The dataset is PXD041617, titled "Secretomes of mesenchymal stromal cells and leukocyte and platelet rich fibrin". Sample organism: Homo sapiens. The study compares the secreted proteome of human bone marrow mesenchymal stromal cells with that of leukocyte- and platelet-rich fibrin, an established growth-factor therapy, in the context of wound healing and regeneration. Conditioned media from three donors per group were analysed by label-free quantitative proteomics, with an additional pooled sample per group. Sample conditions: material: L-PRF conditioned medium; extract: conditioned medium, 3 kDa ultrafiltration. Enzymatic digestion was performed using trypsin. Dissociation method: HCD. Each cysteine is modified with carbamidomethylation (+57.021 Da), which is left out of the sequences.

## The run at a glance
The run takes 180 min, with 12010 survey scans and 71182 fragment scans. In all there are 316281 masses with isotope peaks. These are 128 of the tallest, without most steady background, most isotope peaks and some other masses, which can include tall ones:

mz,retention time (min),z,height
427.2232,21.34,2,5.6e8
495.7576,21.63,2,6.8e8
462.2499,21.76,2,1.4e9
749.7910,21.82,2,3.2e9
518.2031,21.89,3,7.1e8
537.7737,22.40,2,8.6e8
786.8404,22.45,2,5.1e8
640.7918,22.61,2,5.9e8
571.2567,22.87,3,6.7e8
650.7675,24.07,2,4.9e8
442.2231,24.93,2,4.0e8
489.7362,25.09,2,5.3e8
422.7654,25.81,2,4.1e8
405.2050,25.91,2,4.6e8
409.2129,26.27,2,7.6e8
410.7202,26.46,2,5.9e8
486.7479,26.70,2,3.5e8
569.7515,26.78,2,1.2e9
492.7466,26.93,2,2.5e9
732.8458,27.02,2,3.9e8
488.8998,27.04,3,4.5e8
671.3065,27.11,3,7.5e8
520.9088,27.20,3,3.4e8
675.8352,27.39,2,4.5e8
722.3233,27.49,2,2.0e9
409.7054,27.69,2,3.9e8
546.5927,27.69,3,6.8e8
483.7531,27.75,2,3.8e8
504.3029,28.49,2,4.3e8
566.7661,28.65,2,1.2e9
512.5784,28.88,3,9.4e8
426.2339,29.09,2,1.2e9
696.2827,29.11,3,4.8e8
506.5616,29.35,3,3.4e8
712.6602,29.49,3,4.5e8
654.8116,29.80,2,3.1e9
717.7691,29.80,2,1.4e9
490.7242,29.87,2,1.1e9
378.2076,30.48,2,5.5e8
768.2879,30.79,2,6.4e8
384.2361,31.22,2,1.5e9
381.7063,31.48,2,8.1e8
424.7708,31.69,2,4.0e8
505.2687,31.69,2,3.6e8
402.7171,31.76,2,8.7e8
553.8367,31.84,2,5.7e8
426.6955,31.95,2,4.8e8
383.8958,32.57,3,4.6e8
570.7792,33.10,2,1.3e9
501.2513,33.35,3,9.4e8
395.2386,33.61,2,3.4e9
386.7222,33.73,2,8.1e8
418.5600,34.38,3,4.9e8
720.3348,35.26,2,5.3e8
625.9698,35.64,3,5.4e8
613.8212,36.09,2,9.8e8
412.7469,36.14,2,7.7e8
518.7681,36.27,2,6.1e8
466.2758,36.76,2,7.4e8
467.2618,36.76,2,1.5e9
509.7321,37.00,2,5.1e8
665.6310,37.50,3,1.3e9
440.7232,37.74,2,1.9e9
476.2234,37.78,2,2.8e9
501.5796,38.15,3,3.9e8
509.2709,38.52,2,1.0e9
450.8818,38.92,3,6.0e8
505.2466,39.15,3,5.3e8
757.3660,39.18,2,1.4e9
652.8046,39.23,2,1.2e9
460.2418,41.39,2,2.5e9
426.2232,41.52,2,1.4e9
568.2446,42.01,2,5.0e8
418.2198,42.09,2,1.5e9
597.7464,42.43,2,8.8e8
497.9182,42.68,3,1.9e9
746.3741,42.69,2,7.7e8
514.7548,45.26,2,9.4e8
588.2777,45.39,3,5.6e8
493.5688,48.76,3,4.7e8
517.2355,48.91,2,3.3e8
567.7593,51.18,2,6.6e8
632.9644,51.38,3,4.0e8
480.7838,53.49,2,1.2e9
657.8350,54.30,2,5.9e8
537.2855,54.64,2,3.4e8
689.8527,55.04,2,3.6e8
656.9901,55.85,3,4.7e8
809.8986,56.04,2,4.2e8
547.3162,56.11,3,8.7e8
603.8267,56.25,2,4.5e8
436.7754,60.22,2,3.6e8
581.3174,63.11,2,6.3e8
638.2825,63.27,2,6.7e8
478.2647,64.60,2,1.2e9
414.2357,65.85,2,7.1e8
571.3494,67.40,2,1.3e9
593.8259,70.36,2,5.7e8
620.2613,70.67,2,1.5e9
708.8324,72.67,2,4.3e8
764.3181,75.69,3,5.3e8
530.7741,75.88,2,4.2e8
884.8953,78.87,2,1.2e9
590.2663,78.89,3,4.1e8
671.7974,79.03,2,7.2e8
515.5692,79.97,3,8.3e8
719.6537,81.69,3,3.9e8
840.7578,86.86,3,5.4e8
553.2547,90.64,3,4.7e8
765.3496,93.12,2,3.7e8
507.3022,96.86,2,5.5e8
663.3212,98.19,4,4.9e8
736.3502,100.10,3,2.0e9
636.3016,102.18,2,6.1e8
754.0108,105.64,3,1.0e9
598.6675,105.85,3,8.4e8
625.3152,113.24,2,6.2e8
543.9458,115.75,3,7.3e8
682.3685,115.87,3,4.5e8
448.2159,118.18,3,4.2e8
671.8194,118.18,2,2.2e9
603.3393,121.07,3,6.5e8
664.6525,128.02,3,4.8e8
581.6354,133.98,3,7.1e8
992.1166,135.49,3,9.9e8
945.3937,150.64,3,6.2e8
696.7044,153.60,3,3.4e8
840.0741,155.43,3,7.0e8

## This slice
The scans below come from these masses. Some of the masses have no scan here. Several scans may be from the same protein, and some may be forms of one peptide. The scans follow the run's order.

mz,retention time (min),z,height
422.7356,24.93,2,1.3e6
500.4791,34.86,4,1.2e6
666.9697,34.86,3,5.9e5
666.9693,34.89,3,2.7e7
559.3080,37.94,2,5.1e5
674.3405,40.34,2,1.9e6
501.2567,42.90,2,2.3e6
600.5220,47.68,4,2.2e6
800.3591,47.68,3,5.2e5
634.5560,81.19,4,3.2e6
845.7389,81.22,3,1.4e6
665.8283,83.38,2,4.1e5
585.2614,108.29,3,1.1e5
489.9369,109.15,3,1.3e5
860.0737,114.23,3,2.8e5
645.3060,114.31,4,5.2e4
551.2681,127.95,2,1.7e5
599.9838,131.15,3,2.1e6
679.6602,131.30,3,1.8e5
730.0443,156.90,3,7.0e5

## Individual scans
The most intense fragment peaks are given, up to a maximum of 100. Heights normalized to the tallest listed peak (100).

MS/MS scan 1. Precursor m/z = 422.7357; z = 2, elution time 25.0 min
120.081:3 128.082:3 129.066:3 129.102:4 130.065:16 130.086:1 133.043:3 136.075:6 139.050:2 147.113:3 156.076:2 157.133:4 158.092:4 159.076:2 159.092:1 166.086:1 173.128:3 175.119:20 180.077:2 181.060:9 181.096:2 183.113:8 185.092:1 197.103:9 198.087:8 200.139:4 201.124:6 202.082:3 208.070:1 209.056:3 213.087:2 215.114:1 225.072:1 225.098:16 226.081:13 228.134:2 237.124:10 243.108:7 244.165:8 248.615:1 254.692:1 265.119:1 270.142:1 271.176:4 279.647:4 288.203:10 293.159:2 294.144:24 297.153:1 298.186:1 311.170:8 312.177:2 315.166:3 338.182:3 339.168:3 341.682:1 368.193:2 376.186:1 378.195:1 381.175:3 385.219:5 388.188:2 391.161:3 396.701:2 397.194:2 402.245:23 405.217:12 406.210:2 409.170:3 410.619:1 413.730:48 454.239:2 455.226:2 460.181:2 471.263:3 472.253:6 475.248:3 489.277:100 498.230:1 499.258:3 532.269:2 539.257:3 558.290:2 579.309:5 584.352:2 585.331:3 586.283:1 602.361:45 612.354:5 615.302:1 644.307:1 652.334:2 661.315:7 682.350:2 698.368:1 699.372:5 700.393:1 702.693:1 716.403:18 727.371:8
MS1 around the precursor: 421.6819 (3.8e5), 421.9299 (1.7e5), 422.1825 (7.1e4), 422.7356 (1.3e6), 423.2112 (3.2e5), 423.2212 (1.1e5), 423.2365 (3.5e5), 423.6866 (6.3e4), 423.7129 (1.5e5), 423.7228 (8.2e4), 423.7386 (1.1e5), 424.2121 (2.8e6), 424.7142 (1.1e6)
Match: QNISNLR (confident)
Source protein: Bridging integrator 2 (BIN2, Q9UBW5)
Fragment assignments: [(175.119, "y1"), (288.203, "y2"), (402.245, "y3"), (489.277, "y4"), (602.361, "y5"), (716.403, "y6"), (243.108, "b2"), (158.092, "y1-NH3"), (271.176, "y2-NH3"), (385.219, "y3-NH3"), (471.263, "y4-H2O"), (472.253, "y4-NH3"), (584.352, "y5-H2O"), (585.331, "y5-NH3"), (699.372, "y6-NH3"), (225.098, "b2-H2O"), (226.081, "b2-NH3"), (338.182, "b3-H2O"), (339.168, "b3-NH3"), (539.257, "b5-H2O"), (652.334, "b6-H2O"), (215.114, "a2"), (413.730, "precursor-H2O²⁺"), (173.128, "internal IS-CO"), (183.113, "internal IS-H2O"), (200.139, "internal NI-CO"), (201.124, "internal IS"), (202.082, "internal SN"), (228.134, "internal NI"), (297.153, "internal NIS-H2O"), (315.166, "internal NIS")]

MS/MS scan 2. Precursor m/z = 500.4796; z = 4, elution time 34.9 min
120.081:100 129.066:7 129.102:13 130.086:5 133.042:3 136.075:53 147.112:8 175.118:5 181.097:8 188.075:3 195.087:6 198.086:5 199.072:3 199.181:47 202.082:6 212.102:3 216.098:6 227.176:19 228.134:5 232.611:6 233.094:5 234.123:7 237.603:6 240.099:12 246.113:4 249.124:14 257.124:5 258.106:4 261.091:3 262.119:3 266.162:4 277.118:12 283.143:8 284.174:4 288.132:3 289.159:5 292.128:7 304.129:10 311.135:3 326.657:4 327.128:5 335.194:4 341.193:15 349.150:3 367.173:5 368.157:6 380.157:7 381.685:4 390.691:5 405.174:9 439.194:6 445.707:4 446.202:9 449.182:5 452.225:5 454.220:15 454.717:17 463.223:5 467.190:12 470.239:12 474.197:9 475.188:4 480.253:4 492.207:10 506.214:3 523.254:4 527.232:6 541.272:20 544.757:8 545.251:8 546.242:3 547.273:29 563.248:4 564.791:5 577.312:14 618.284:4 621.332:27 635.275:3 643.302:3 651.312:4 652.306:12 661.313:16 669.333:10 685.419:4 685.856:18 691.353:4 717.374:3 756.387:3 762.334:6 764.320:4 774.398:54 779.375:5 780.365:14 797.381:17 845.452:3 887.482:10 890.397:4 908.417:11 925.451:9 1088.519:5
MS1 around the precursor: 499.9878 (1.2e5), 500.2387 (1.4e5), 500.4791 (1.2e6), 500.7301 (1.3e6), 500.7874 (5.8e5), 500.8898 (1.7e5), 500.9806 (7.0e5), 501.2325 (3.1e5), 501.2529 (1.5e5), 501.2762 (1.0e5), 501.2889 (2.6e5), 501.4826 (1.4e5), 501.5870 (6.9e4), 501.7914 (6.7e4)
Match: FEQSASNFYQQQAEGHK (confident)
Source protein: Bridging integrator 2 (BIN2, Q9UBW5)
Fragment assignments: [(147.112, "y1"), (284.174, "y2"), (341.193, "y3"), (470.239, "y4"), (541.272, "y5"), (181.097, "y5³⁺"), (669.333, "y6"), (797.381, "y7"), (925.451, "y8"), (463.223, "y8²⁺"), (1088.519, "y9"), (544.757, "y9²⁺"), (618.284, "y10²⁺"), (277.118, "b2"), (405.174, "b3"), (492.207, "b4"), (563.248, "b5"), (764.320, "b7"), (129.102, "y1-H2O"), (130.086, "y1-NH3"), (266.162, "y2-H2O"), (452.225, "y4-H2O"), (523.254, "y5-H2O"), (651.312, "y6-H2O"), (652.306, "y6-NH3"), (326.657, "y6-NH3²⁺"), (779.375, "y7-H2O"), (780.365, "y7-NH3"), (390.691, "y7-NH3²⁺"), (908.417, "y8-NH3"), (454.220, "y8-H2O²⁺"), (454.717, "y8-NH3²⁺"), (474.197, "b4-H2O"), (475.188, "b4-NH3"), (249.124, "a2"), (195.087, "internal GH"), (198.086, "internal QS-H2O"), (202.082, "internal SN"), (216.098, "internal QS"), (234.123, "internal NF-CO"), (240.099, "internal EQ-H2O"), (257.124, "internal QQ"), (258.106, "internal EQ"), (262.119, "internal NF"), (292.128, "internal YQ"), (349.150, "internal SNF"), (439.194, "internal FYQ"), (120.081, "F immonium"), (136.075, "Y immonium")]

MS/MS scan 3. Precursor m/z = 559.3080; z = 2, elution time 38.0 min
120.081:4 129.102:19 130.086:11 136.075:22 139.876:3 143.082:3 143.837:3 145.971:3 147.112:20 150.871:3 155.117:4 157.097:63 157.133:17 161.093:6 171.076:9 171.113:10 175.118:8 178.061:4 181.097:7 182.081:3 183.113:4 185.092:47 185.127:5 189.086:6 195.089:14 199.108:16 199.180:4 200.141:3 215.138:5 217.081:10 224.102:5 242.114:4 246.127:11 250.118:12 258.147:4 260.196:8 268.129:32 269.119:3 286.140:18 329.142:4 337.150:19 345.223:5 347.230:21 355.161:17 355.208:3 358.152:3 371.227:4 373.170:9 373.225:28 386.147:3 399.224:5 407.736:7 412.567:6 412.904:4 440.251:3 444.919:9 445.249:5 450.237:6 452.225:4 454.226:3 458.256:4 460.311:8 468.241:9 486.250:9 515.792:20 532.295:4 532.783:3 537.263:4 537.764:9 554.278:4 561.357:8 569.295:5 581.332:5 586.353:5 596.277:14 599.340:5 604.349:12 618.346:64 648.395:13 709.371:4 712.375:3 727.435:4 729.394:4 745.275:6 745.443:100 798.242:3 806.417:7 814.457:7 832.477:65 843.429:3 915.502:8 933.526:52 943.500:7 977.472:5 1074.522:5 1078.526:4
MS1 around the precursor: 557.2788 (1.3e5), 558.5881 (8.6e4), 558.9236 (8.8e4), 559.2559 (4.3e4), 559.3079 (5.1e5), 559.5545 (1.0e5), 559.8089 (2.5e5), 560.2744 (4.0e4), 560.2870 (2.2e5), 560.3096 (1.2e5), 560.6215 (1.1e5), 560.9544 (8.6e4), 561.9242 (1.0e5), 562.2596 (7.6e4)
Match: SPTSPSTLSLK (confident)
Source protein: Bridging integrator 2 (BIN2, Q9UBW5)
Fragment assignments: [(147.112, "y1"), (260.196, "y2"), (347.230, "y3"), (460.311, "y4"), (561.357, "y5"), (648.395, "y6"), (745.443, "y7"), (373.225, "y7²⁺"), (832.477, "y8"), (933.526, "y9"), (515.792, "y10²⁺"), (185.092, "b2"), (286.140, "b3"), (373.170, "b4"), (129.102, "y1-H2O"), (130.086, "y1-NH3"), (727.435, "y7-H2O"), (814.457, "y8-H2O"), (407.736, "y8-H2O²⁺"), (915.502, "y9-H2O"), (458.256, "y9-H2O²⁺"), (268.129, "b3-H2O"), (355.161, "b4-H2O"), (157.097, "a2"), (258.147, "a3"), (161.093, "internal TS-CO"), (171.076, "internal TS-H2O"), (171.113, "internal PT-CO"), (181.097, "internal PT-H2O"), (189.086, "internal TS"), (199.108, "internal PT"), (215.138, "internal TL"), (399.224, "internal PSTL"), (599.340, "internal PSTLSL")]

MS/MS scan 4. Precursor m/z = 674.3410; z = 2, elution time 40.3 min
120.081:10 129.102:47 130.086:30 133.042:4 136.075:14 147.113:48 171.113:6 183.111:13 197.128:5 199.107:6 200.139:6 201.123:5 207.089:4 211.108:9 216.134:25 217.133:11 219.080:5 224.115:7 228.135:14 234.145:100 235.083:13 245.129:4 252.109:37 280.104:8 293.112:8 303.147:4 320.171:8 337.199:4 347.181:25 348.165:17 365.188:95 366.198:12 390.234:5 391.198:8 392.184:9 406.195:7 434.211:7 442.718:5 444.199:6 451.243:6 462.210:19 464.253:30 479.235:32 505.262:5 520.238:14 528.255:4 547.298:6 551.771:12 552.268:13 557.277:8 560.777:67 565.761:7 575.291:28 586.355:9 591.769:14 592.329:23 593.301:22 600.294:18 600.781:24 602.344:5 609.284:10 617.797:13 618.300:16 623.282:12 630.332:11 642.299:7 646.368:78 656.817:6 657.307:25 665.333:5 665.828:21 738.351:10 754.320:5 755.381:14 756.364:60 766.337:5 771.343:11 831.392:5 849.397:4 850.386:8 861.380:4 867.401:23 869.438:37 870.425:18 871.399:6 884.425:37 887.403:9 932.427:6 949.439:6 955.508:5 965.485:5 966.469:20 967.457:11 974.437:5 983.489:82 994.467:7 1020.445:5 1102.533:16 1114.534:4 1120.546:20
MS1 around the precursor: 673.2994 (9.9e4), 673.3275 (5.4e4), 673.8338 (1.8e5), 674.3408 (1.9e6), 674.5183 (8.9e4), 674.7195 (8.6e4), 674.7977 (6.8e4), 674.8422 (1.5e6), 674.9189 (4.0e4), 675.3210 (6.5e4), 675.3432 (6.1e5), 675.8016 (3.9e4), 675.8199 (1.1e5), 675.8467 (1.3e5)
Match: LNHNLYEVMSK (confident)
Source protein: Bridging integrator 2 (BIN2, Q9UBW5)
Fragment assignments: [(147.113, "y1"), (234.145, "y2"), (464.253, "y4"), (593.301, "y5"), (756.364, "y6"), (869.438, "y7"), (1120.546, "y9"), (560.777, "y9²⁺"), (617.797, "y10²⁺"), (228.135, "b2"), (365.188, "b3"), (479.235, "b4"), (755.381, "b6"), (884.425, "b7"), (442.718, "b7²⁺"), (983.489, "b8"), (1114.534, "b9"), (129.102, "y1-H2O"), (130.086, "y1-NH3"), (216.134, "y2-H2O"), (1102.533, "y9-H2O"), (551.771, "y9-H2O²⁺"), (552.268, "y9-NH3²⁺"), (609.284, "y10-NH3²⁺"), (211.108, "b2-NH3"), (347.181, "b3-H2O"), (348.165, "b3-NH3"), (462.210, "b4-NH3"), (575.291, "b5-NH3"), (738.351, "b6-NH3"), (867.401, "b7-NH3"), (965.485, "b8-H2O"), (966.469, "b8-NH3"), (200.139, "a2"), (337.199, "a3"), (451.243, "a4"), (665.333, "precursor-H2O²⁺"), (665.828, "precursor-NH3²⁺"), (219.080, "internal MS"), (224.115, "internal NH-CO"), (252.109, "internal NH"), (293.112, "internal YE"), (391.198, "internal NLY"), (392.184, "internal YEV"), (406.195, "internal LYE"), (505.262, "internal LYEV"), (520.238, "internal NLYE"), (528.255, "internal HNLY"), (136.075, "Y immonium"), (618.300, "y10²⁺ iso1")]

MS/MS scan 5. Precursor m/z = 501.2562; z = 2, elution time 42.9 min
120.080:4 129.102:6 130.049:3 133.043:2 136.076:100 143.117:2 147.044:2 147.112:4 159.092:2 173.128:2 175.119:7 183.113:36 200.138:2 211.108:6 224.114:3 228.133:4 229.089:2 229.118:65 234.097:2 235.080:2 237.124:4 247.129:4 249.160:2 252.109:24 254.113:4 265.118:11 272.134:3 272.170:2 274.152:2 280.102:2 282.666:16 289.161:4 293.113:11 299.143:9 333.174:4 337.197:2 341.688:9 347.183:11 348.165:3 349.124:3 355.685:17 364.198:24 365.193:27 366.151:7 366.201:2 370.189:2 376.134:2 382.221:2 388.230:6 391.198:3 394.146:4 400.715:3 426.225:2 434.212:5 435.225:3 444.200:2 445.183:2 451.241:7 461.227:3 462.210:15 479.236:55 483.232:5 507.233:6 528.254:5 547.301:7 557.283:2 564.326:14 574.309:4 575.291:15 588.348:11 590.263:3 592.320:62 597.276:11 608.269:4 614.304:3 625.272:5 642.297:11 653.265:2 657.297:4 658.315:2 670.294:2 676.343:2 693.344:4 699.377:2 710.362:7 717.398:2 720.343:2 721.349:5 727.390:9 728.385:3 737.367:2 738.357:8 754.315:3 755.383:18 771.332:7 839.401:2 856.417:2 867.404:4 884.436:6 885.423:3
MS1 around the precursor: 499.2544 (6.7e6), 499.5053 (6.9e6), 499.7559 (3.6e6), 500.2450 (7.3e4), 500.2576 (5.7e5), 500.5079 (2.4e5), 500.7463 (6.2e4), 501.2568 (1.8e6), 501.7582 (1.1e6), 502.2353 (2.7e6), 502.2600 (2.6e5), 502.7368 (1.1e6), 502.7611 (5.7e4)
Compared with scan 4, the neutral mass is about 346.17 Da lighter. The peaks in common include scan 4's b2, b3, b4 and b6. Shifted by that mass: that scan's y5 to 247.129 (y2 here).
Match: LNHNLYEV (confident)
Source protein: Bridging integrator 2 (BIN2, Q9UBW5)
Fragment assignments: [(247.129, "y2"), (228.133, "b2"), (365.193, "b3"), (479.236, "b4"), (592.320, "b5"), (755.383, "b6"), (229.118, "y2-H2O"), (211.108, "b2-NH3"), (347.183, "b3-H2O"), (348.165, "b3-NH3"), (461.227, "b4-H2O"), (462.210, "b4-NH3"), (574.309, "b5-H2O"), (575.291, "b5-NH3"), (737.367, "b6-H2O"), (738.357, "b6-NH3"), (867.404, "b7-NH3"), (200.138, "a2"), (337.197, "a3"), (451.241, "a4"), (564.326, "a5"), (727.390, "a6"), (224.114, "internal NH-CO"), (252.109, "internal NH"), (265.118, "internal YE-CO"), (293.113, "internal YE"), (366.151, "internal NHN"), (391.198, "internal NLY"), (528.254, "internal HNLY"), (136.076, "Y immonium")]

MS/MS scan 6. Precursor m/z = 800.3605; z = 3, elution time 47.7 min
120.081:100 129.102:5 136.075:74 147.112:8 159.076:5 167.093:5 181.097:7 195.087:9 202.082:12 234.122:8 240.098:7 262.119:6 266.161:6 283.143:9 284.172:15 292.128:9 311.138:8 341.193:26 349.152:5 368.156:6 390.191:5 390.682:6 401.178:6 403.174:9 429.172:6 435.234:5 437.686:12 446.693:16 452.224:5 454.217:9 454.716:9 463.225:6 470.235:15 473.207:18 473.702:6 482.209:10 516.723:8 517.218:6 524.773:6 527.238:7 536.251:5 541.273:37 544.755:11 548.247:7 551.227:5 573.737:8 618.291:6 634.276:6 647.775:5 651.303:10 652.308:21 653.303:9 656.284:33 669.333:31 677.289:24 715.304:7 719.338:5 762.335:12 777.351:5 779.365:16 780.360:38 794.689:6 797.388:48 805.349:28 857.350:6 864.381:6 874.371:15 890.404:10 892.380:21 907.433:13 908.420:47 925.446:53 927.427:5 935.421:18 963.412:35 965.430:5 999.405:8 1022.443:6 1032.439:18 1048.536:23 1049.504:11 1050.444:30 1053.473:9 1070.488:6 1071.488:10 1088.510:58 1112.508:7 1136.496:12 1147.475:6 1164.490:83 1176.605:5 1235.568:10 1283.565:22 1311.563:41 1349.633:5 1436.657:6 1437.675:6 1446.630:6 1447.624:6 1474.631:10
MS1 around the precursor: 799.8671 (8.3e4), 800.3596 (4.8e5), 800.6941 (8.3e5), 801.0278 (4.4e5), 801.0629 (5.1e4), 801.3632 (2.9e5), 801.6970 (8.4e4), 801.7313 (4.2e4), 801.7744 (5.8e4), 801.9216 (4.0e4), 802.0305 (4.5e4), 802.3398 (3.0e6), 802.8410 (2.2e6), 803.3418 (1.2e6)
Compared with scan 2, the neutral mass is about 400.17 Da heavier. The peaks in common include scan 2's y5, y6, y7, y8, y8²⁺, y9, y9²⁺ and y10²⁺. Moved by the same mass: that scan's b2 to 677.289 (b5 here), b3 to 805.349 (b6 here), b4 to 892.380 (b7 here), b5 to 963.412 (b8 here), b7 to 1164.490 (b10 here).
Match: DERFEQSASNFYQQQAEGHK (confident)
Source protein: Bridging integrator 2 (BIN2, Q9UBW5)
Fragment assignments: [(147.112, "y1"), (284.172, "y2"), (341.193, "y3"), (470.235, "y4"), (541.273, "y5"), (669.333, "y6"), (797.388, "y7"), (925.446, "y8"), (463.225, "y8²⁺"), (1088.510, "y9"), (544.755, "y9²⁺"), (1235.568, "y10"), (618.291, "y10²⁺"), (1349.633, "y11"), (1436.657, "y12"), (401.178, "b3"), (548.247, "b4"), (677.289, "b5"), (805.349, "b6"), (403.174, "b6²⁺"), (892.380, "b7"), (446.693, "b7²⁺"), (963.412, "b8"), (482.209, "b8²⁺"), (1050.444, "b9"), (1164.490, "b10"), (1311.563, "b11"), (656.284, "b11²⁺"), (1474.631, "b12"), (965.430, "b16²⁺"), (129.102, "y1-H2O"), (266.161, "y2-H2O"), (452.224, "y4-H2O"), (652.308, "y6-NH3"), (779.365, "y7-H2O"), (780.360, "y7-NH3"), (390.191, "y7-H2O²⁺"), (390.682, "y7-NH3²⁺"), (907.433, "y8-H2O"), (908.420, "y8-NH3"), (454.217, "y8-H2O²⁺"), (454.716, "y8-NH3²⁺"), (1070.488, "y9-H2O"), (1071.488, "y9-NH3"), (536.251, "y9-NH3²⁺"), (874.371, "b7-H2O"), (437.686, "b7-H2O²⁺"), (473.207, "b8-H2O²⁺"), (473.702, "b8-NH3²⁺"), (1032.439, "b9-H2O"), (516.723, "b9-H2O²⁺"), (517.218, "b9-NH3²⁺"), (1147.475, "b10-NH3"), (573.737, "b10-H2O²⁺"), (647.775, "b11-NH3²⁺"), (857.350, "b14-NH3²⁺"), (777.351, "a6"), (864.381, "a7"), (935.421, "a8"), (1136.496, "a10"), (1283.565, "a11"), (1446.630, "a12"), (794.689, "precursor-NH3³⁺"), (159.076, "internal SA"), (167.093, "internal GH-CO"), (195.087, "internal GH"), (202.082, "internal SN"), (234.122, "internal NF-CO"), (262.119, "internal NF"), (283.143, "internal FY-CO"), (292.128, "internal YQ"), (311.138, "internal FY"), (349.152, "internal SNF"), (120.081, "F immonium"), (136.075, "Y immonium"), (1447.624, "a12 iso1")]

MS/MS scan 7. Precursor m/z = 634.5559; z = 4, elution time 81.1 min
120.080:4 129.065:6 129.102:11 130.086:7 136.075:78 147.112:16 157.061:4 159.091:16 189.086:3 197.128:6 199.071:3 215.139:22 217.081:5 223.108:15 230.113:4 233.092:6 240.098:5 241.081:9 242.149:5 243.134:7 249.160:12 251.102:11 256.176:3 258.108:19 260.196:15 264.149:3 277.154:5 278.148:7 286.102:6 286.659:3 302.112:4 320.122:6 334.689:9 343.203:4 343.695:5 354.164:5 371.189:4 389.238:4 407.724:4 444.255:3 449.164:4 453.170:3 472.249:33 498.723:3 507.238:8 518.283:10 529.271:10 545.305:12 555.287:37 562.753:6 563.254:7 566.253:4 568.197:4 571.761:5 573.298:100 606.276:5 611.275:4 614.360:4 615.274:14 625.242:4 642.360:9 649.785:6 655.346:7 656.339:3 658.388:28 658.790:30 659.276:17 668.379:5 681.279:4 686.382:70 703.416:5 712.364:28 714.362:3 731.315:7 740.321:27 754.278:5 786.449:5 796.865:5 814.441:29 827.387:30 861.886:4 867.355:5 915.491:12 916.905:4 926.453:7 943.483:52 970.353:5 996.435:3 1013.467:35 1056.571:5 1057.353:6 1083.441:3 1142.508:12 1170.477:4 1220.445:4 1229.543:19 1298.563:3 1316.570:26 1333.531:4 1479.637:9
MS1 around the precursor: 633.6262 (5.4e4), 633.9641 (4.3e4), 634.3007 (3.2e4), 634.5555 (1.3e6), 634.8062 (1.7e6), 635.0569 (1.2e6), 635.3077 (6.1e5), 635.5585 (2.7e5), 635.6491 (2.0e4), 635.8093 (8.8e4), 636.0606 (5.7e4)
Match: RVSETLQEIYSSEWDGHEELK (confident)
Source protein: Bridging integrator 2 (BIN2, Q9UBW5)
Fragment assignments: [(147.112, "y1"), (260.196, "y2"), (389.238, "y3"), (518.283, "y4"), (655.346, "y5"), (712.364, "y6"), (827.387, "y7"), (1013.467, "y8"), (507.238, "y8²⁺"), (1142.508, "y9"), (571.761, "y9²⁺"), (1229.543, "y10"), (615.274, "y10²⁺"), (1316.570, "y11"), (658.790, "y11²⁺"), (1479.637, "y12"), (740.321, "y12²⁺"), (796.865, "y13²⁺"), (256.176, "b2"), (472.249, "b4"), (573.298, "b5"), (686.382, "b6"), (343.695, "b6²⁺"), (814.441, "b7"), (407.724, "b7²⁺"), (943.483, "b8"), (1056.571, "b9"), (129.102, "y1-H2O"), (130.086, "y1-NH3"), (996.435, "y8-NH3"), (498.723, "y8-NH3²⁺"), (562.753, "y9-H2O²⁺"), (1298.563, "y11-H2O"), (649.785, "y11-H2O²⁺"), (731.315, "y12-H2O²⁺"), (916.905, "y15-NH3²⁺"), (120.080, "b2-NH3²⁺"), (555.287, "b5-H2O"), (278.148, "b5-H2O²⁺"), (334.689, "b6-H2O²⁺"), (926.453, "b8-NH3"), (444.255, "a4"), (545.305, "a5"), (658.388, "a6"), (786.449, "a7"), (915.491, "a8"), (189.086, "internal SE-CO"), (197.128, "internal TL-H2O"), (199.071, "internal SE-H2O"), (215.139, "internal TL"), (217.081, "internal SE"), (223.108, "internal YS-CO"), (230.113, "internal QE-CO"), (233.092, "internal YS-H2O"), (240.098, "internal QE-H2O"), (242.149, "internal LQ"), (243.134, "internal EI"), (249.160, "internal IY-CO"), (251.102, "internal YS"), (258.108, "internal QE"), (277.154, "internal IY"), (302.112, "internal WD"), (371.189, "internal LQE"), (453.170, "internal GHEE"), (136.075, "Y immonium"), (159.091, "W immonium"), (563.254, "y9-H2O²⁺ iso1")]

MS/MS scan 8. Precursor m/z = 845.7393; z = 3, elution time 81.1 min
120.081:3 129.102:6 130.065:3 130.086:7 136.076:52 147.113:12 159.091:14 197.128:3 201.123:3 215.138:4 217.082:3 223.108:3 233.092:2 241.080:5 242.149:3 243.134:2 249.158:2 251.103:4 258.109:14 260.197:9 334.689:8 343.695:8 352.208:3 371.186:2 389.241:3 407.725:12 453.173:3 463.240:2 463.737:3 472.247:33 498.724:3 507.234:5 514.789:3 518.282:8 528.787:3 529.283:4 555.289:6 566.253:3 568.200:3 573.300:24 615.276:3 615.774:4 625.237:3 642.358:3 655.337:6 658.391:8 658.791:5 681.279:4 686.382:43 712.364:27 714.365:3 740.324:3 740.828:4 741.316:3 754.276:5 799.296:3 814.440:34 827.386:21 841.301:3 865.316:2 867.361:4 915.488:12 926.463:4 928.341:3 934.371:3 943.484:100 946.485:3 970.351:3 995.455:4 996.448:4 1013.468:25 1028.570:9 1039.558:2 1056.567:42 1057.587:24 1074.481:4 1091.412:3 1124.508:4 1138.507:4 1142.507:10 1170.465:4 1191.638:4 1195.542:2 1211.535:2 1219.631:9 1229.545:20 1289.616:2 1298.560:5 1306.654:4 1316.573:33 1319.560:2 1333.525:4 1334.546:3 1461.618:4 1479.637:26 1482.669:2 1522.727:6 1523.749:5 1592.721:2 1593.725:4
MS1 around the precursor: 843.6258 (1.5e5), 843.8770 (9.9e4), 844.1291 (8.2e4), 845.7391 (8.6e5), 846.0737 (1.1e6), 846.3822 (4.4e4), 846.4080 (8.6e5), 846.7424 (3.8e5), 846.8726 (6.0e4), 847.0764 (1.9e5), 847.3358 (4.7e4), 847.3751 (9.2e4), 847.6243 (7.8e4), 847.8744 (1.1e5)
Same neutral mass as scan 7, at another charge and at about the same time. The peaks in common include scan 7's y8²⁺, y9, y10, y10²⁺, y11, y11²⁺, y12 and y12²⁺.
Match: RVSETLQEIYSSEWDGHEELK (confident)
Source protein: Bridging integrator 2 (BIN2, Q9UBW5)
Fragment assignments: [(147.113, "y1"), (260.197, "y2"), (389.241, "y3"), (518.282, "y4"), (655.337, "y5"), (712.364, "y6"), (827.386, "y7"), (1013.468, "y8"), (507.234, "y8²⁺"), (1142.507, "y9"), (1229.545, "y10"), (615.276, "y10²⁺"), (1316.573, "y11"), (658.791, "y11²⁺"), (1479.637, "y12"), (740.324, "y12²⁺"), (1592.721, "y13"), (472.247, "b4"), (573.300, "b5"), (686.382, "b6"), (343.695, "b6²⁺"), (814.440, "b7"), (407.725, "b7²⁺"), (943.484, "b8"), (1056.567, "b9"), (528.787, "b9²⁺"), (1219.631, "b10"), (1306.654, "b11"), (1522.727, "b13"), (1138.507, "b19²⁺"), (129.102, "y1-H2O"), (130.086, "y1-NH3"), (995.455, "y8-H2O"), (996.448, "y8-NH3"), (498.724, "y8-NH3²⁺"), (1124.508, "y9-H2O"), (1211.535, "y10-H2O"), (1298.560, "y11-H2O"), (1461.618, "y12-H2O"), (120.081, "b2-NH3²⁺"), (555.289, "b5-H2O"), (334.689, "b6-H2O²⁺"), (926.463, "b8-NH3"), (463.240, "b8-H2O²⁺"), (463.737, "b8-NH3²⁺"), (658.391, "a6"), (915.488, "a8"), (1028.570, "a9"), (1191.638, "a10"), (197.128, "internal TL-H2O"), (215.138, "internal TL"), (217.082, "internal SE"), (223.108, "internal YS-CO"), (233.092, "internal YS-H2O"), (242.149, "internal LQ"), (243.134, "internal EI"), (251.103, "internal YS"), (258.109, "internal QE"), (453.173, "internal GHEE"), (136.076, "Y immonium"), (159.091, "W immonium"), (615.774, "y10²⁺ iso1"), (740.828, "y12²⁺ iso1"), (1593.725, "y13 iso1")]

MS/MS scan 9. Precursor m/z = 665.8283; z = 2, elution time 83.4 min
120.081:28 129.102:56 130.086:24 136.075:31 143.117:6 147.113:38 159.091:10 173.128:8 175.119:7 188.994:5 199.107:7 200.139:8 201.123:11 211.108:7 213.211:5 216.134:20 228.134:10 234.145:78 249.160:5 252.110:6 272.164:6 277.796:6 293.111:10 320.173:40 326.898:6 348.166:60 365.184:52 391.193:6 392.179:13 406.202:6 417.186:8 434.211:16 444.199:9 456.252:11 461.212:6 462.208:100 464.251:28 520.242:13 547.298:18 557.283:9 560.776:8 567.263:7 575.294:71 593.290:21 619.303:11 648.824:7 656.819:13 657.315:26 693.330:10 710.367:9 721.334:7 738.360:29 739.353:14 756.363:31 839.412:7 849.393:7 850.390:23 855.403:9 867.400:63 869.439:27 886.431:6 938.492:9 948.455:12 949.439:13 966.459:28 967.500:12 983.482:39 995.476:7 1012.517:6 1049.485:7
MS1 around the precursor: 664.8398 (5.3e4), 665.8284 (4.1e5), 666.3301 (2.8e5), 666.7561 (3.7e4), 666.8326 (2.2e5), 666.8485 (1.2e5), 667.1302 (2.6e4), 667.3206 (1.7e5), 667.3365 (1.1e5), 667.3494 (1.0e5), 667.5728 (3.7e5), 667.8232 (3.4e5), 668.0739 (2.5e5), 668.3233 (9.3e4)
Compared with scan 4, the neutral mass is about 17.03 Da lighter. Recurring here: scan 4's y1, y2, y4, y5, y6, y7 and y9²⁺. Shifted by that mass: that scan's b2 to 211.108, b3 to 348.166, b4 to 462.208, b6 to 738.360, b7 to 867.400.
Match: LN(-nh3)HNLYEVMSK (leaning)
Source protein: Bridging integrator 2 (BIN2, Q9UBW5), if the peptide is right
Fragment assignments: [(147.113, "y1"), (234.145, "y2"), (365.184, "y3"), (464.251, "y4"), (593.290, "y5"), (756.363, "y6"), (869.439, "y7"), (983.482, "y8"), (560.776, "y9²⁺"), (211.108, "b2"), (348.166, "b3"), (462.208, "b4"), (575.294, "b5"), (738.360, "b6"), (867.400, "b7"), (434.211, "b7²⁺"), (966.459, "b8"), (129.102, "y1-H2O"), (130.086, "y1-NH3"), (216.134, "y2-H2O"), (444.199, "b4-H2O"), (557.283, "b5-H2O"), (721.334, "b6-NH3"), (849.393, "b7-H2O"), (948.455, "b8-H2O"), (949.439, "b8-NH3"), (320.173, "a3"), (547.298, "a5"), (656.819, "precursor-H2O²⁺"), (657.315, "precursor-NH3²⁺"), (200.139, "internal NL-CO"), (228.134, "internal NL"), (252.110, "internal HN"), (293.111, "internal YE"), (392.179, "internal YEV"), (520.242, "internal NLYE"), (136.075, "Y immonium")]

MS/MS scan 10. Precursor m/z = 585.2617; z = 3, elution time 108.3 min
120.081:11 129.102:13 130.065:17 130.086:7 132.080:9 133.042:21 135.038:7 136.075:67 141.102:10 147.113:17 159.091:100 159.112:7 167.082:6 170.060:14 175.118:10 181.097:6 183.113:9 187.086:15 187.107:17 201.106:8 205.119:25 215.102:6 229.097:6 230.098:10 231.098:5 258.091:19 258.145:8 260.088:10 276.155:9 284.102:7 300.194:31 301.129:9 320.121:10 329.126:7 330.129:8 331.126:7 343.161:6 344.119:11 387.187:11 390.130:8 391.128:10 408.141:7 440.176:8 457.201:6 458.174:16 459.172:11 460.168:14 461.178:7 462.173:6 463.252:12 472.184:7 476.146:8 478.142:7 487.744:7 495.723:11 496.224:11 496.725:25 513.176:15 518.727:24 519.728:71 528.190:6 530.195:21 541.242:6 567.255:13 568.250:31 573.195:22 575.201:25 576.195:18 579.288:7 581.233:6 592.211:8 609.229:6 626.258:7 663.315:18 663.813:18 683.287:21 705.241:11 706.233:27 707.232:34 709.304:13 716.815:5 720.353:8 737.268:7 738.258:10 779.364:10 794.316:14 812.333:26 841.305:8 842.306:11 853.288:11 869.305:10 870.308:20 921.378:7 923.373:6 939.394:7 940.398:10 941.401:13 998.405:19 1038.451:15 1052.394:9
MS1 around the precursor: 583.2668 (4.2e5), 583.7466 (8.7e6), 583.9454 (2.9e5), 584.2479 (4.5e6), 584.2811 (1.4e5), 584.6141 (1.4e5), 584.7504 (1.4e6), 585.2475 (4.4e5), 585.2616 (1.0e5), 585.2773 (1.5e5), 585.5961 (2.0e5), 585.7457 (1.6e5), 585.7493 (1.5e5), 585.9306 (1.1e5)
Match: WNNDLLWEDYEEK (confident)
Source protein: Bridging integrator 2 (BIN2, Q9UBW5)
Fragment assignments: [(147.113, "y1"), (276.155, "y2"), (683.287, "y5"), (812.333, "y6"), (998.405, "y7"), (301.129, "b2"), (530.195, "b4"), (129.102, "y1-H2O"), (130.086, "y1-NH3"), (258.145, "y2-H2O"), (387.187, "y3-H2O"), (794.316, "y6-H2O"), (284.102, "b2-NH3"), (513.176, "b4-NH3"), (626.258, "b5-NH3"), (343.161, "internal NDL"), (344.119, "internal NND"), (390.130, "internal EDY-H2O"), (408.141, "internal EDY"), (457.201, "internal NNDL"), (136.075, "Y immonium"), (159.091, "W immonium")]

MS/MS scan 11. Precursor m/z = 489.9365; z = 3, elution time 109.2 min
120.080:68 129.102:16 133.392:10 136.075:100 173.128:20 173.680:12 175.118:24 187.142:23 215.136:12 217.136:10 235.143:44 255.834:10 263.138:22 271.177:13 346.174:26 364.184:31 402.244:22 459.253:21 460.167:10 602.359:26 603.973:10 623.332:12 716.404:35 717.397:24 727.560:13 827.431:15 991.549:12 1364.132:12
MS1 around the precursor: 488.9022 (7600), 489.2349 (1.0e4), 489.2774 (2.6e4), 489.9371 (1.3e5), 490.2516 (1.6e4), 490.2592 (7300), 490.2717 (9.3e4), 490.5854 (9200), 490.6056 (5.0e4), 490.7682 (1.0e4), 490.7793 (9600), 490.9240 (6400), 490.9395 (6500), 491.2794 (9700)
Against scan 1, the neutral mass is about 623.33 Da heavier. Recurring here: that scan's y1, y3, y5 and y6.
Match: YVTIFQNISNLR (confident)
Source protein: Bridging integrator 2 (BIN2, Q9UBW5)
Fragment assignments: [(175.118, "y1"), (402.244, "y3"), (602.359, "y5"), (716.404, "y6"), (263.138, "b2"), (364.184, "b3"), (271.177, "y2-NH3"), (827.431, "y7-NH3"), (346.174, "b3-H2O"), (459.253, "b4-H2O"), (235.143, "a2"), (187.142, "internal TI-CO"), (215.136, "internal TI"), (120.080, "F immonium"), (136.075, "Y immonium")]

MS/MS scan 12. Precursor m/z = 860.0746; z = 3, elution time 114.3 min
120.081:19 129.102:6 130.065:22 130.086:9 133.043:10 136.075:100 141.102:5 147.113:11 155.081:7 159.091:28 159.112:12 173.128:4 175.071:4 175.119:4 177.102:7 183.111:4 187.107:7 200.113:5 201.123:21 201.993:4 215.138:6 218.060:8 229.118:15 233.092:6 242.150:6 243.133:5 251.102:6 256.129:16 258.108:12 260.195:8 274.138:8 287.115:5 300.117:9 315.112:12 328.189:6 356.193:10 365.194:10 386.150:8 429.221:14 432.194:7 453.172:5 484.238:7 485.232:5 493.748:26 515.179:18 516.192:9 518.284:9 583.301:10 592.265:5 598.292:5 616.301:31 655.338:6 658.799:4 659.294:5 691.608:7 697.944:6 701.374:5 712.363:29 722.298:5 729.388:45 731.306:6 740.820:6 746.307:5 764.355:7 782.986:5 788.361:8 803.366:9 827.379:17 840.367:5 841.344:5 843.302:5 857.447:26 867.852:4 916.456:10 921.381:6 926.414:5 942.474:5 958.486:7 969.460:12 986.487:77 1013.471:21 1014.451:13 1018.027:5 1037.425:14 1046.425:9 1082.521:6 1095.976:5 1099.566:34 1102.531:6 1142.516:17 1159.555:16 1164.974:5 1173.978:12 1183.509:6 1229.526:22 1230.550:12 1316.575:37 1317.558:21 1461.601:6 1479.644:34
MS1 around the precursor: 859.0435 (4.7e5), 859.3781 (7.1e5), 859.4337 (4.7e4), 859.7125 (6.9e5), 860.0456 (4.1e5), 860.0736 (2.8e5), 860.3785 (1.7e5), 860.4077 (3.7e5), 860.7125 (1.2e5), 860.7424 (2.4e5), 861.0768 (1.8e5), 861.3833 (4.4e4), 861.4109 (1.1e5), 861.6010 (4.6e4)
Compared with scan 8, the neutral mass is about 43.01 Da heavier. Shared peaks include that scan's y6, y7, y8, y9, y10, y11, y11²⁺ and y12. Shifted by that mass, divided by the ion's charge: scan 8's b5 to 616.301, b6 to 729.388, b6²⁺ to 365.194, b7 to 857.447, b7²⁺ to 429.221.
Match: (carb)-RVSETLQEIYSSEWDGHEELK (fairly confident)
Source protein: Bridging integrator 2 (BIN2, Q9UBW5)
Fragment assignments: [(147.113, "y1"), (260.195, "y2"), (518.284, "y4"), (655.338, "y5"), (712.363, "y6"), (827.379, "y7"), (1013.471, "y8"), (1142.516, "y9"), (1229.526, "y10"), (1316.575, "y11"), (658.799, "y11²⁺"), (1479.644, "y12"), (200.113, "b1"), (616.301, "b5"), (729.388, "b6"), (365.194, "b6²⁺"), (857.447, "b7"), (429.221, "b7²⁺"), (986.487, "b8"), (493.748, "b8²⁺"), (1099.566, "b9"), (129.102, "y1-H2O"), (130.086, "y1-NH3"), (1461.601, "y12-H2O"), (731.306, "y12-H2O²⁺"), (788.361, "y13-NH3²⁺"), (598.292, "b5-H2O"), (356.193, "b6-H2O²⁺"), (969.460, "b8-NH3"), (485.232, "b8-NH3²⁺"), (159.112, "internal VS-CO"), (175.071, "internal SS"), (187.107, "internal VS"), (215.138, "internal TL"), (233.092, "internal YS-H2O"), (242.150, "internal LQ"), (243.133, "internal EI"), (251.102, "internal YS"), (258.108, "internal QE"), (453.172, "internal GHEE"), (136.075, "Y immonium"), (159.091, "W immonium")]

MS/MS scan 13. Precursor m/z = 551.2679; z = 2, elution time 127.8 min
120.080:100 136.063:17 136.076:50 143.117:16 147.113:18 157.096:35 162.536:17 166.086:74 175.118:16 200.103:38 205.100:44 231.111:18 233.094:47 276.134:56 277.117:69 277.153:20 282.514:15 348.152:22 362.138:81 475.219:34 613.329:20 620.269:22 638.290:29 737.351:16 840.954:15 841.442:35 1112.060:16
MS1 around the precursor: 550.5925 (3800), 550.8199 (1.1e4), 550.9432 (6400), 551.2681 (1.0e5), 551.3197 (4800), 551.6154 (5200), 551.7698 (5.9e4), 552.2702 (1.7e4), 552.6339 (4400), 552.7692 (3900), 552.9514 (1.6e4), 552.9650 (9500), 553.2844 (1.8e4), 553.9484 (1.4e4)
Match: TMEIYVAQF (confident)
Source protein: Bridging integrator 2 (BIN2, Q9UBW5)
Fragment assignments: [(166.086, "y1"), (233.094, "b2"), (362.138, "b3"), (475.219, "b4"), (638.290, "b5"), (737.351, "b6"), (276.134, "y2-H2O"), (277.117, "y2-NH3"), (348.152, "y3-NH3"), (620.269, "b5-H2O"), (205.100, "a2"), (200.103, "internal AQ"), (277.153, "internal IY"), (120.080, "F immonium"), (136.076, "Y immonium")]

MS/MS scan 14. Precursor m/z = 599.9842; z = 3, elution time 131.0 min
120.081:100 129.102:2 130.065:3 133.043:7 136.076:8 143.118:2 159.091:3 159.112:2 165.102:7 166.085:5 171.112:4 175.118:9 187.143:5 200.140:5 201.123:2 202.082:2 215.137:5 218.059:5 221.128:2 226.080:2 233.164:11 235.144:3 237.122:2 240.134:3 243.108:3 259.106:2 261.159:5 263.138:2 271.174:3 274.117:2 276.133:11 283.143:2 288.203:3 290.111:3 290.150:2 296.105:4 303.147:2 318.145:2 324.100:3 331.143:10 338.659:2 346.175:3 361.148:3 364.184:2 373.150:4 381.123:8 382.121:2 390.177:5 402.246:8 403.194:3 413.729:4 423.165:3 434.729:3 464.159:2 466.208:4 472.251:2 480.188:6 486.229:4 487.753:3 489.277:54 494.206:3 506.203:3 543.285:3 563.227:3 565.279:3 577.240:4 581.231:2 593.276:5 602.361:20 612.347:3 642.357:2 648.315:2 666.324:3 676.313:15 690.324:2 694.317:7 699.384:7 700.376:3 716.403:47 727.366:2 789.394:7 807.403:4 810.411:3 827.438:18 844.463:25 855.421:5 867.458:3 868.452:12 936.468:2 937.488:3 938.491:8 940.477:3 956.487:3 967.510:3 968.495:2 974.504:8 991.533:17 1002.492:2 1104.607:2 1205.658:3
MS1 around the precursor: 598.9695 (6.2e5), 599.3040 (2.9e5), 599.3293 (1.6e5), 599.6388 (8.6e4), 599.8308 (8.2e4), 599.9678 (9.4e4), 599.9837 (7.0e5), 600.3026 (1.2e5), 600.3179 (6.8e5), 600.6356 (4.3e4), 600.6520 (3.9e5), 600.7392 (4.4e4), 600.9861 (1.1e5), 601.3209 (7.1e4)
Relative to scan 11, this peptide measures about 330.14 Da heavier. Recurring here: that scan's y1, y3, y5 and y6. Shifted by that mass: scan 11's b2 to 593.276 (b5 here), b3 to 694.317 (b6 here).
Match: IGCYVTIFQNISNLR (confident)
Source protein: Bridging integrator 2 (BIN2, Q9UBW5)
Fragment assignments: [(175.118, "y1"), (288.203, "y2"), (402.246, "y3"), (489.277, "y4"), (602.361, "y5"), (716.403, "y6"), (844.463, "y7"), (991.533, "y8"), (1104.607, "y9"), (1205.658, "y10"), (171.112, "b2"), (331.143, "b3"), (494.206, "b4"), (593.276, "b5"), (694.317, "b6"), (807.403, "b7"), (271.174, "y2-NH3"), (472.251, "y4-NH3"), (827.438, "y7-NH3"), (413.729, "y7-H2O²⁺"), (974.504, "y8-NH3"), (487.753, "y8-NH3²⁺"), (676.313, "b6-H2O"), (789.394, "b7-H2O"), (936.468, "b8-H2O"), (143.118, "a2"), (303.147, "a3"), (466.208, "a4"), (565.279, "a5"), (666.324, "a6"), (187.143, "internal TI-CO"), (201.123, "internal VT"), (202.082, "internal SN"), (215.137, "internal TI"), (218.059, "internal GC"), (233.164, "internal IF-CO"), (235.144, "internal YV-CO"), (243.108, "internal QN"), (261.159, "internal IF"), (263.138, "internal YV"), (276.133, "internal FQ"), (296.105, "internal CY-CO"), (324.100, "internal CY"), (346.175, "internal YVT-H2O"), (364.184, "internal YVT"), (381.123, "internal GCY"), (390.177, "internal FQN"), (480.188, "internal GCYV"), (120.081, "F immonium"), (133.043, "C(cam) immonium"), (136.076, "Y immonium")]

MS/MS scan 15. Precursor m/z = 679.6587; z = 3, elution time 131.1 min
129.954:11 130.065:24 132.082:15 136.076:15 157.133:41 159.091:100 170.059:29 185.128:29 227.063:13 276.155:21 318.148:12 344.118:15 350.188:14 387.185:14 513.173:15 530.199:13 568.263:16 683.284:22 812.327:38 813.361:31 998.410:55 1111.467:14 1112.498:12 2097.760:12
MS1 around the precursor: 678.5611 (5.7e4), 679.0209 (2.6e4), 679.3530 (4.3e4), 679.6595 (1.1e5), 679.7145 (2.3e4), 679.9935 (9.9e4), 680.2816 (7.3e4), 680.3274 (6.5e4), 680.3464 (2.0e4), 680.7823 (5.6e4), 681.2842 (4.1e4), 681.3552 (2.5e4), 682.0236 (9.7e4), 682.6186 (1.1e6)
Against scan 10, this peptide measures about 283.19 Da heavier. The peaks in common include scan 10's y2, y5, y6 and y7.
Match: AIVWNNDLLWEDYEEK (fairly confident)
Source protein: Bridging integrator 2 (BIN2, Q9UBW5)
Fragment assignments: [(276.155, "y2"), (568.263, "y4"), (683.284, "y5"), (812.327, "y6"), (998.410, "y7"), (185.128, "b2"), (387.185, "y3-H2O"), (157.133, "a2"), (344.118, "internal NND"), (530.199, "internal WNND"), (136.076, "Y immonium"), (159.091, "W immonium")]

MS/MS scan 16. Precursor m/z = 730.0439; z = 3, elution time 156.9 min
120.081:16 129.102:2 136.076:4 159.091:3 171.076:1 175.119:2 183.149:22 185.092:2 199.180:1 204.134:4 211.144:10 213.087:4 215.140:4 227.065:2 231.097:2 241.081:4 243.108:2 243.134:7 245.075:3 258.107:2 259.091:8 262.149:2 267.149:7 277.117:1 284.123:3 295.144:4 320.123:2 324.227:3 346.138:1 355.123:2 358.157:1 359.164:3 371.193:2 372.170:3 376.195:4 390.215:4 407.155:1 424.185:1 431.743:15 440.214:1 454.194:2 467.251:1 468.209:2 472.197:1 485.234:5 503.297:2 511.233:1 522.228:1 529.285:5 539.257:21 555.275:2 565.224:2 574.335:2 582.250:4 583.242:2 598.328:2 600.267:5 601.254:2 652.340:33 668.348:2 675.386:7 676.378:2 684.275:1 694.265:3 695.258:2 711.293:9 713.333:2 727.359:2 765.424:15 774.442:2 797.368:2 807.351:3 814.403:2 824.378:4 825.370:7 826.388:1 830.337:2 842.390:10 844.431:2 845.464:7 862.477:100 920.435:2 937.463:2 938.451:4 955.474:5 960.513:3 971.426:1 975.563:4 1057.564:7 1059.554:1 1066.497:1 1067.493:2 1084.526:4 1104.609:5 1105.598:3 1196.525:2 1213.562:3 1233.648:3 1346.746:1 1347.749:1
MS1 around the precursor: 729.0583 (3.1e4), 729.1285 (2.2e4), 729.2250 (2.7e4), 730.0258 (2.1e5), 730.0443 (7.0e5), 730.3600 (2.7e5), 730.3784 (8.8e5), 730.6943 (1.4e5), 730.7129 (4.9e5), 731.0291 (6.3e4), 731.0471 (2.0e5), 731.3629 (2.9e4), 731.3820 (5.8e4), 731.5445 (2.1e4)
Match: EDLNQELLEELPILYNSR (confident)
Source protein: Bridging integrator 2 (BIN2, Q9UBW5)
Fragment assignments: [(175.119, "y1"), (262.149, "y2"), (376.195, "y3"), (539.257, "y4"), (652.340, "y5"), (765.424, "y6"), (862.477, "y7"), (431.743, "y7²⁺"), (975.563, "y8"), (1104.609, "y9"), (1233.648, "y10"), (1346.746, "y11"), (245.075, "b2"), (358.157, "b3"), (472.197, "b4"), (600.267, "b5"), (842.390, "b7"), (955.474, "b8"), (1084.526, "b9"), (1213.562, "b10"), (359.164, "y3-NH3"), (522.228, "y4-NH3"), (845.464, "y7-NH3"), (227.065, "b2-H2O"), (454.194, "b4-H2O"), (582.250, "b5-H2O"), (583.242, "b5-NH3"), (711.293, "b6-H2O"), (824.378, "b7-H2O"), (825.370, "b7-NH3"), (937.463, "b8-H2O"), (938.451, "b8-NH3"), (1066.497, "b9-H2O"), (1067.493, "b9-NH3"), (1196.525, "b10-NH3"), (183.149, "internal LP-CO"), (211.144, "internal LP"), (215.140, "internal EL-CO"), (231.097, "internal EE-CO"), (241.081, "internal EE-H2O"), (243.108, "internal NQ"), (243.134, "internal EL"), (258.107, "internal QE"), (259.091, "internal EE"), (324.227, "internal LPI"), (371.193, "internal QEL"), (485.234, "internal LNQE"), (136.076, "Y immonium"), (1347.749, "y11 iso1")]

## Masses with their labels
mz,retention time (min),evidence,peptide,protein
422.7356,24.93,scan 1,QNISNLR,BIN2
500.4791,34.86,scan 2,FEQSASNFYQQQAEGHK,BIN2
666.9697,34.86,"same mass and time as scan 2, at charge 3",FEQSASNFYQQQAEGHK,BIN2
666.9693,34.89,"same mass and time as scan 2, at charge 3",FEQSASNFYQQQAEGHK,BIN2
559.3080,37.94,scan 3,SPTSPSTLSLK,BIN2
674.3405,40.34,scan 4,LNHNLYEVMSK,BIN2
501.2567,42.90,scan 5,LNHNLYEV,BIN2
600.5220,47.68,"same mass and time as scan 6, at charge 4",DERFEQSASNFYQQQAEGHK,BIN2
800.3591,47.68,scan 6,DERFEQSASNFYQQQAEGHK,BIN2
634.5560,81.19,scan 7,RVSETLQEIYSSEWDGHEELK,BIN2
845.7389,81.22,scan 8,RVSETLQEIYSSEWDGHEELK,BIN2
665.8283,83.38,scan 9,LN(-nh3)HNLYEVMSK (uncertain),"BIN2, if the peptide is right"
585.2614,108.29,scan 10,WNNDLLWEDYEEK,BIN2
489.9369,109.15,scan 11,YVTIFQNISNLR,BIN2
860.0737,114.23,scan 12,(carb)-RVSETLQEIYSSEWDGHEELK,BIN2
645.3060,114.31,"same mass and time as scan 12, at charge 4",(carb)-RVSETLQEIYSSEWDGHEELK,BIN2
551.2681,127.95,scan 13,TMEIYVAQF,BIN2
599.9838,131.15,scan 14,IGCYVTIFQNISNLR,BIN2
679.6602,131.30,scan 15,AIVWNNDLLWEDYEEK,BIN2
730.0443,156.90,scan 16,EDLNQELLEELPILYNSR,BIN2

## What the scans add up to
- Scans 1, 2, 3, 4, 5, 6, 7, 8, 10, 11, 12, 13, 14, 15 and 16: 13 peptides of Bridging integrator 2 (BIN2, Q9UBW5). These scans cover residues 40-59, 80-116, 124-132, 185-217, 227-237 and 277-287 of its 565 residues. Scan 9 may belong here too.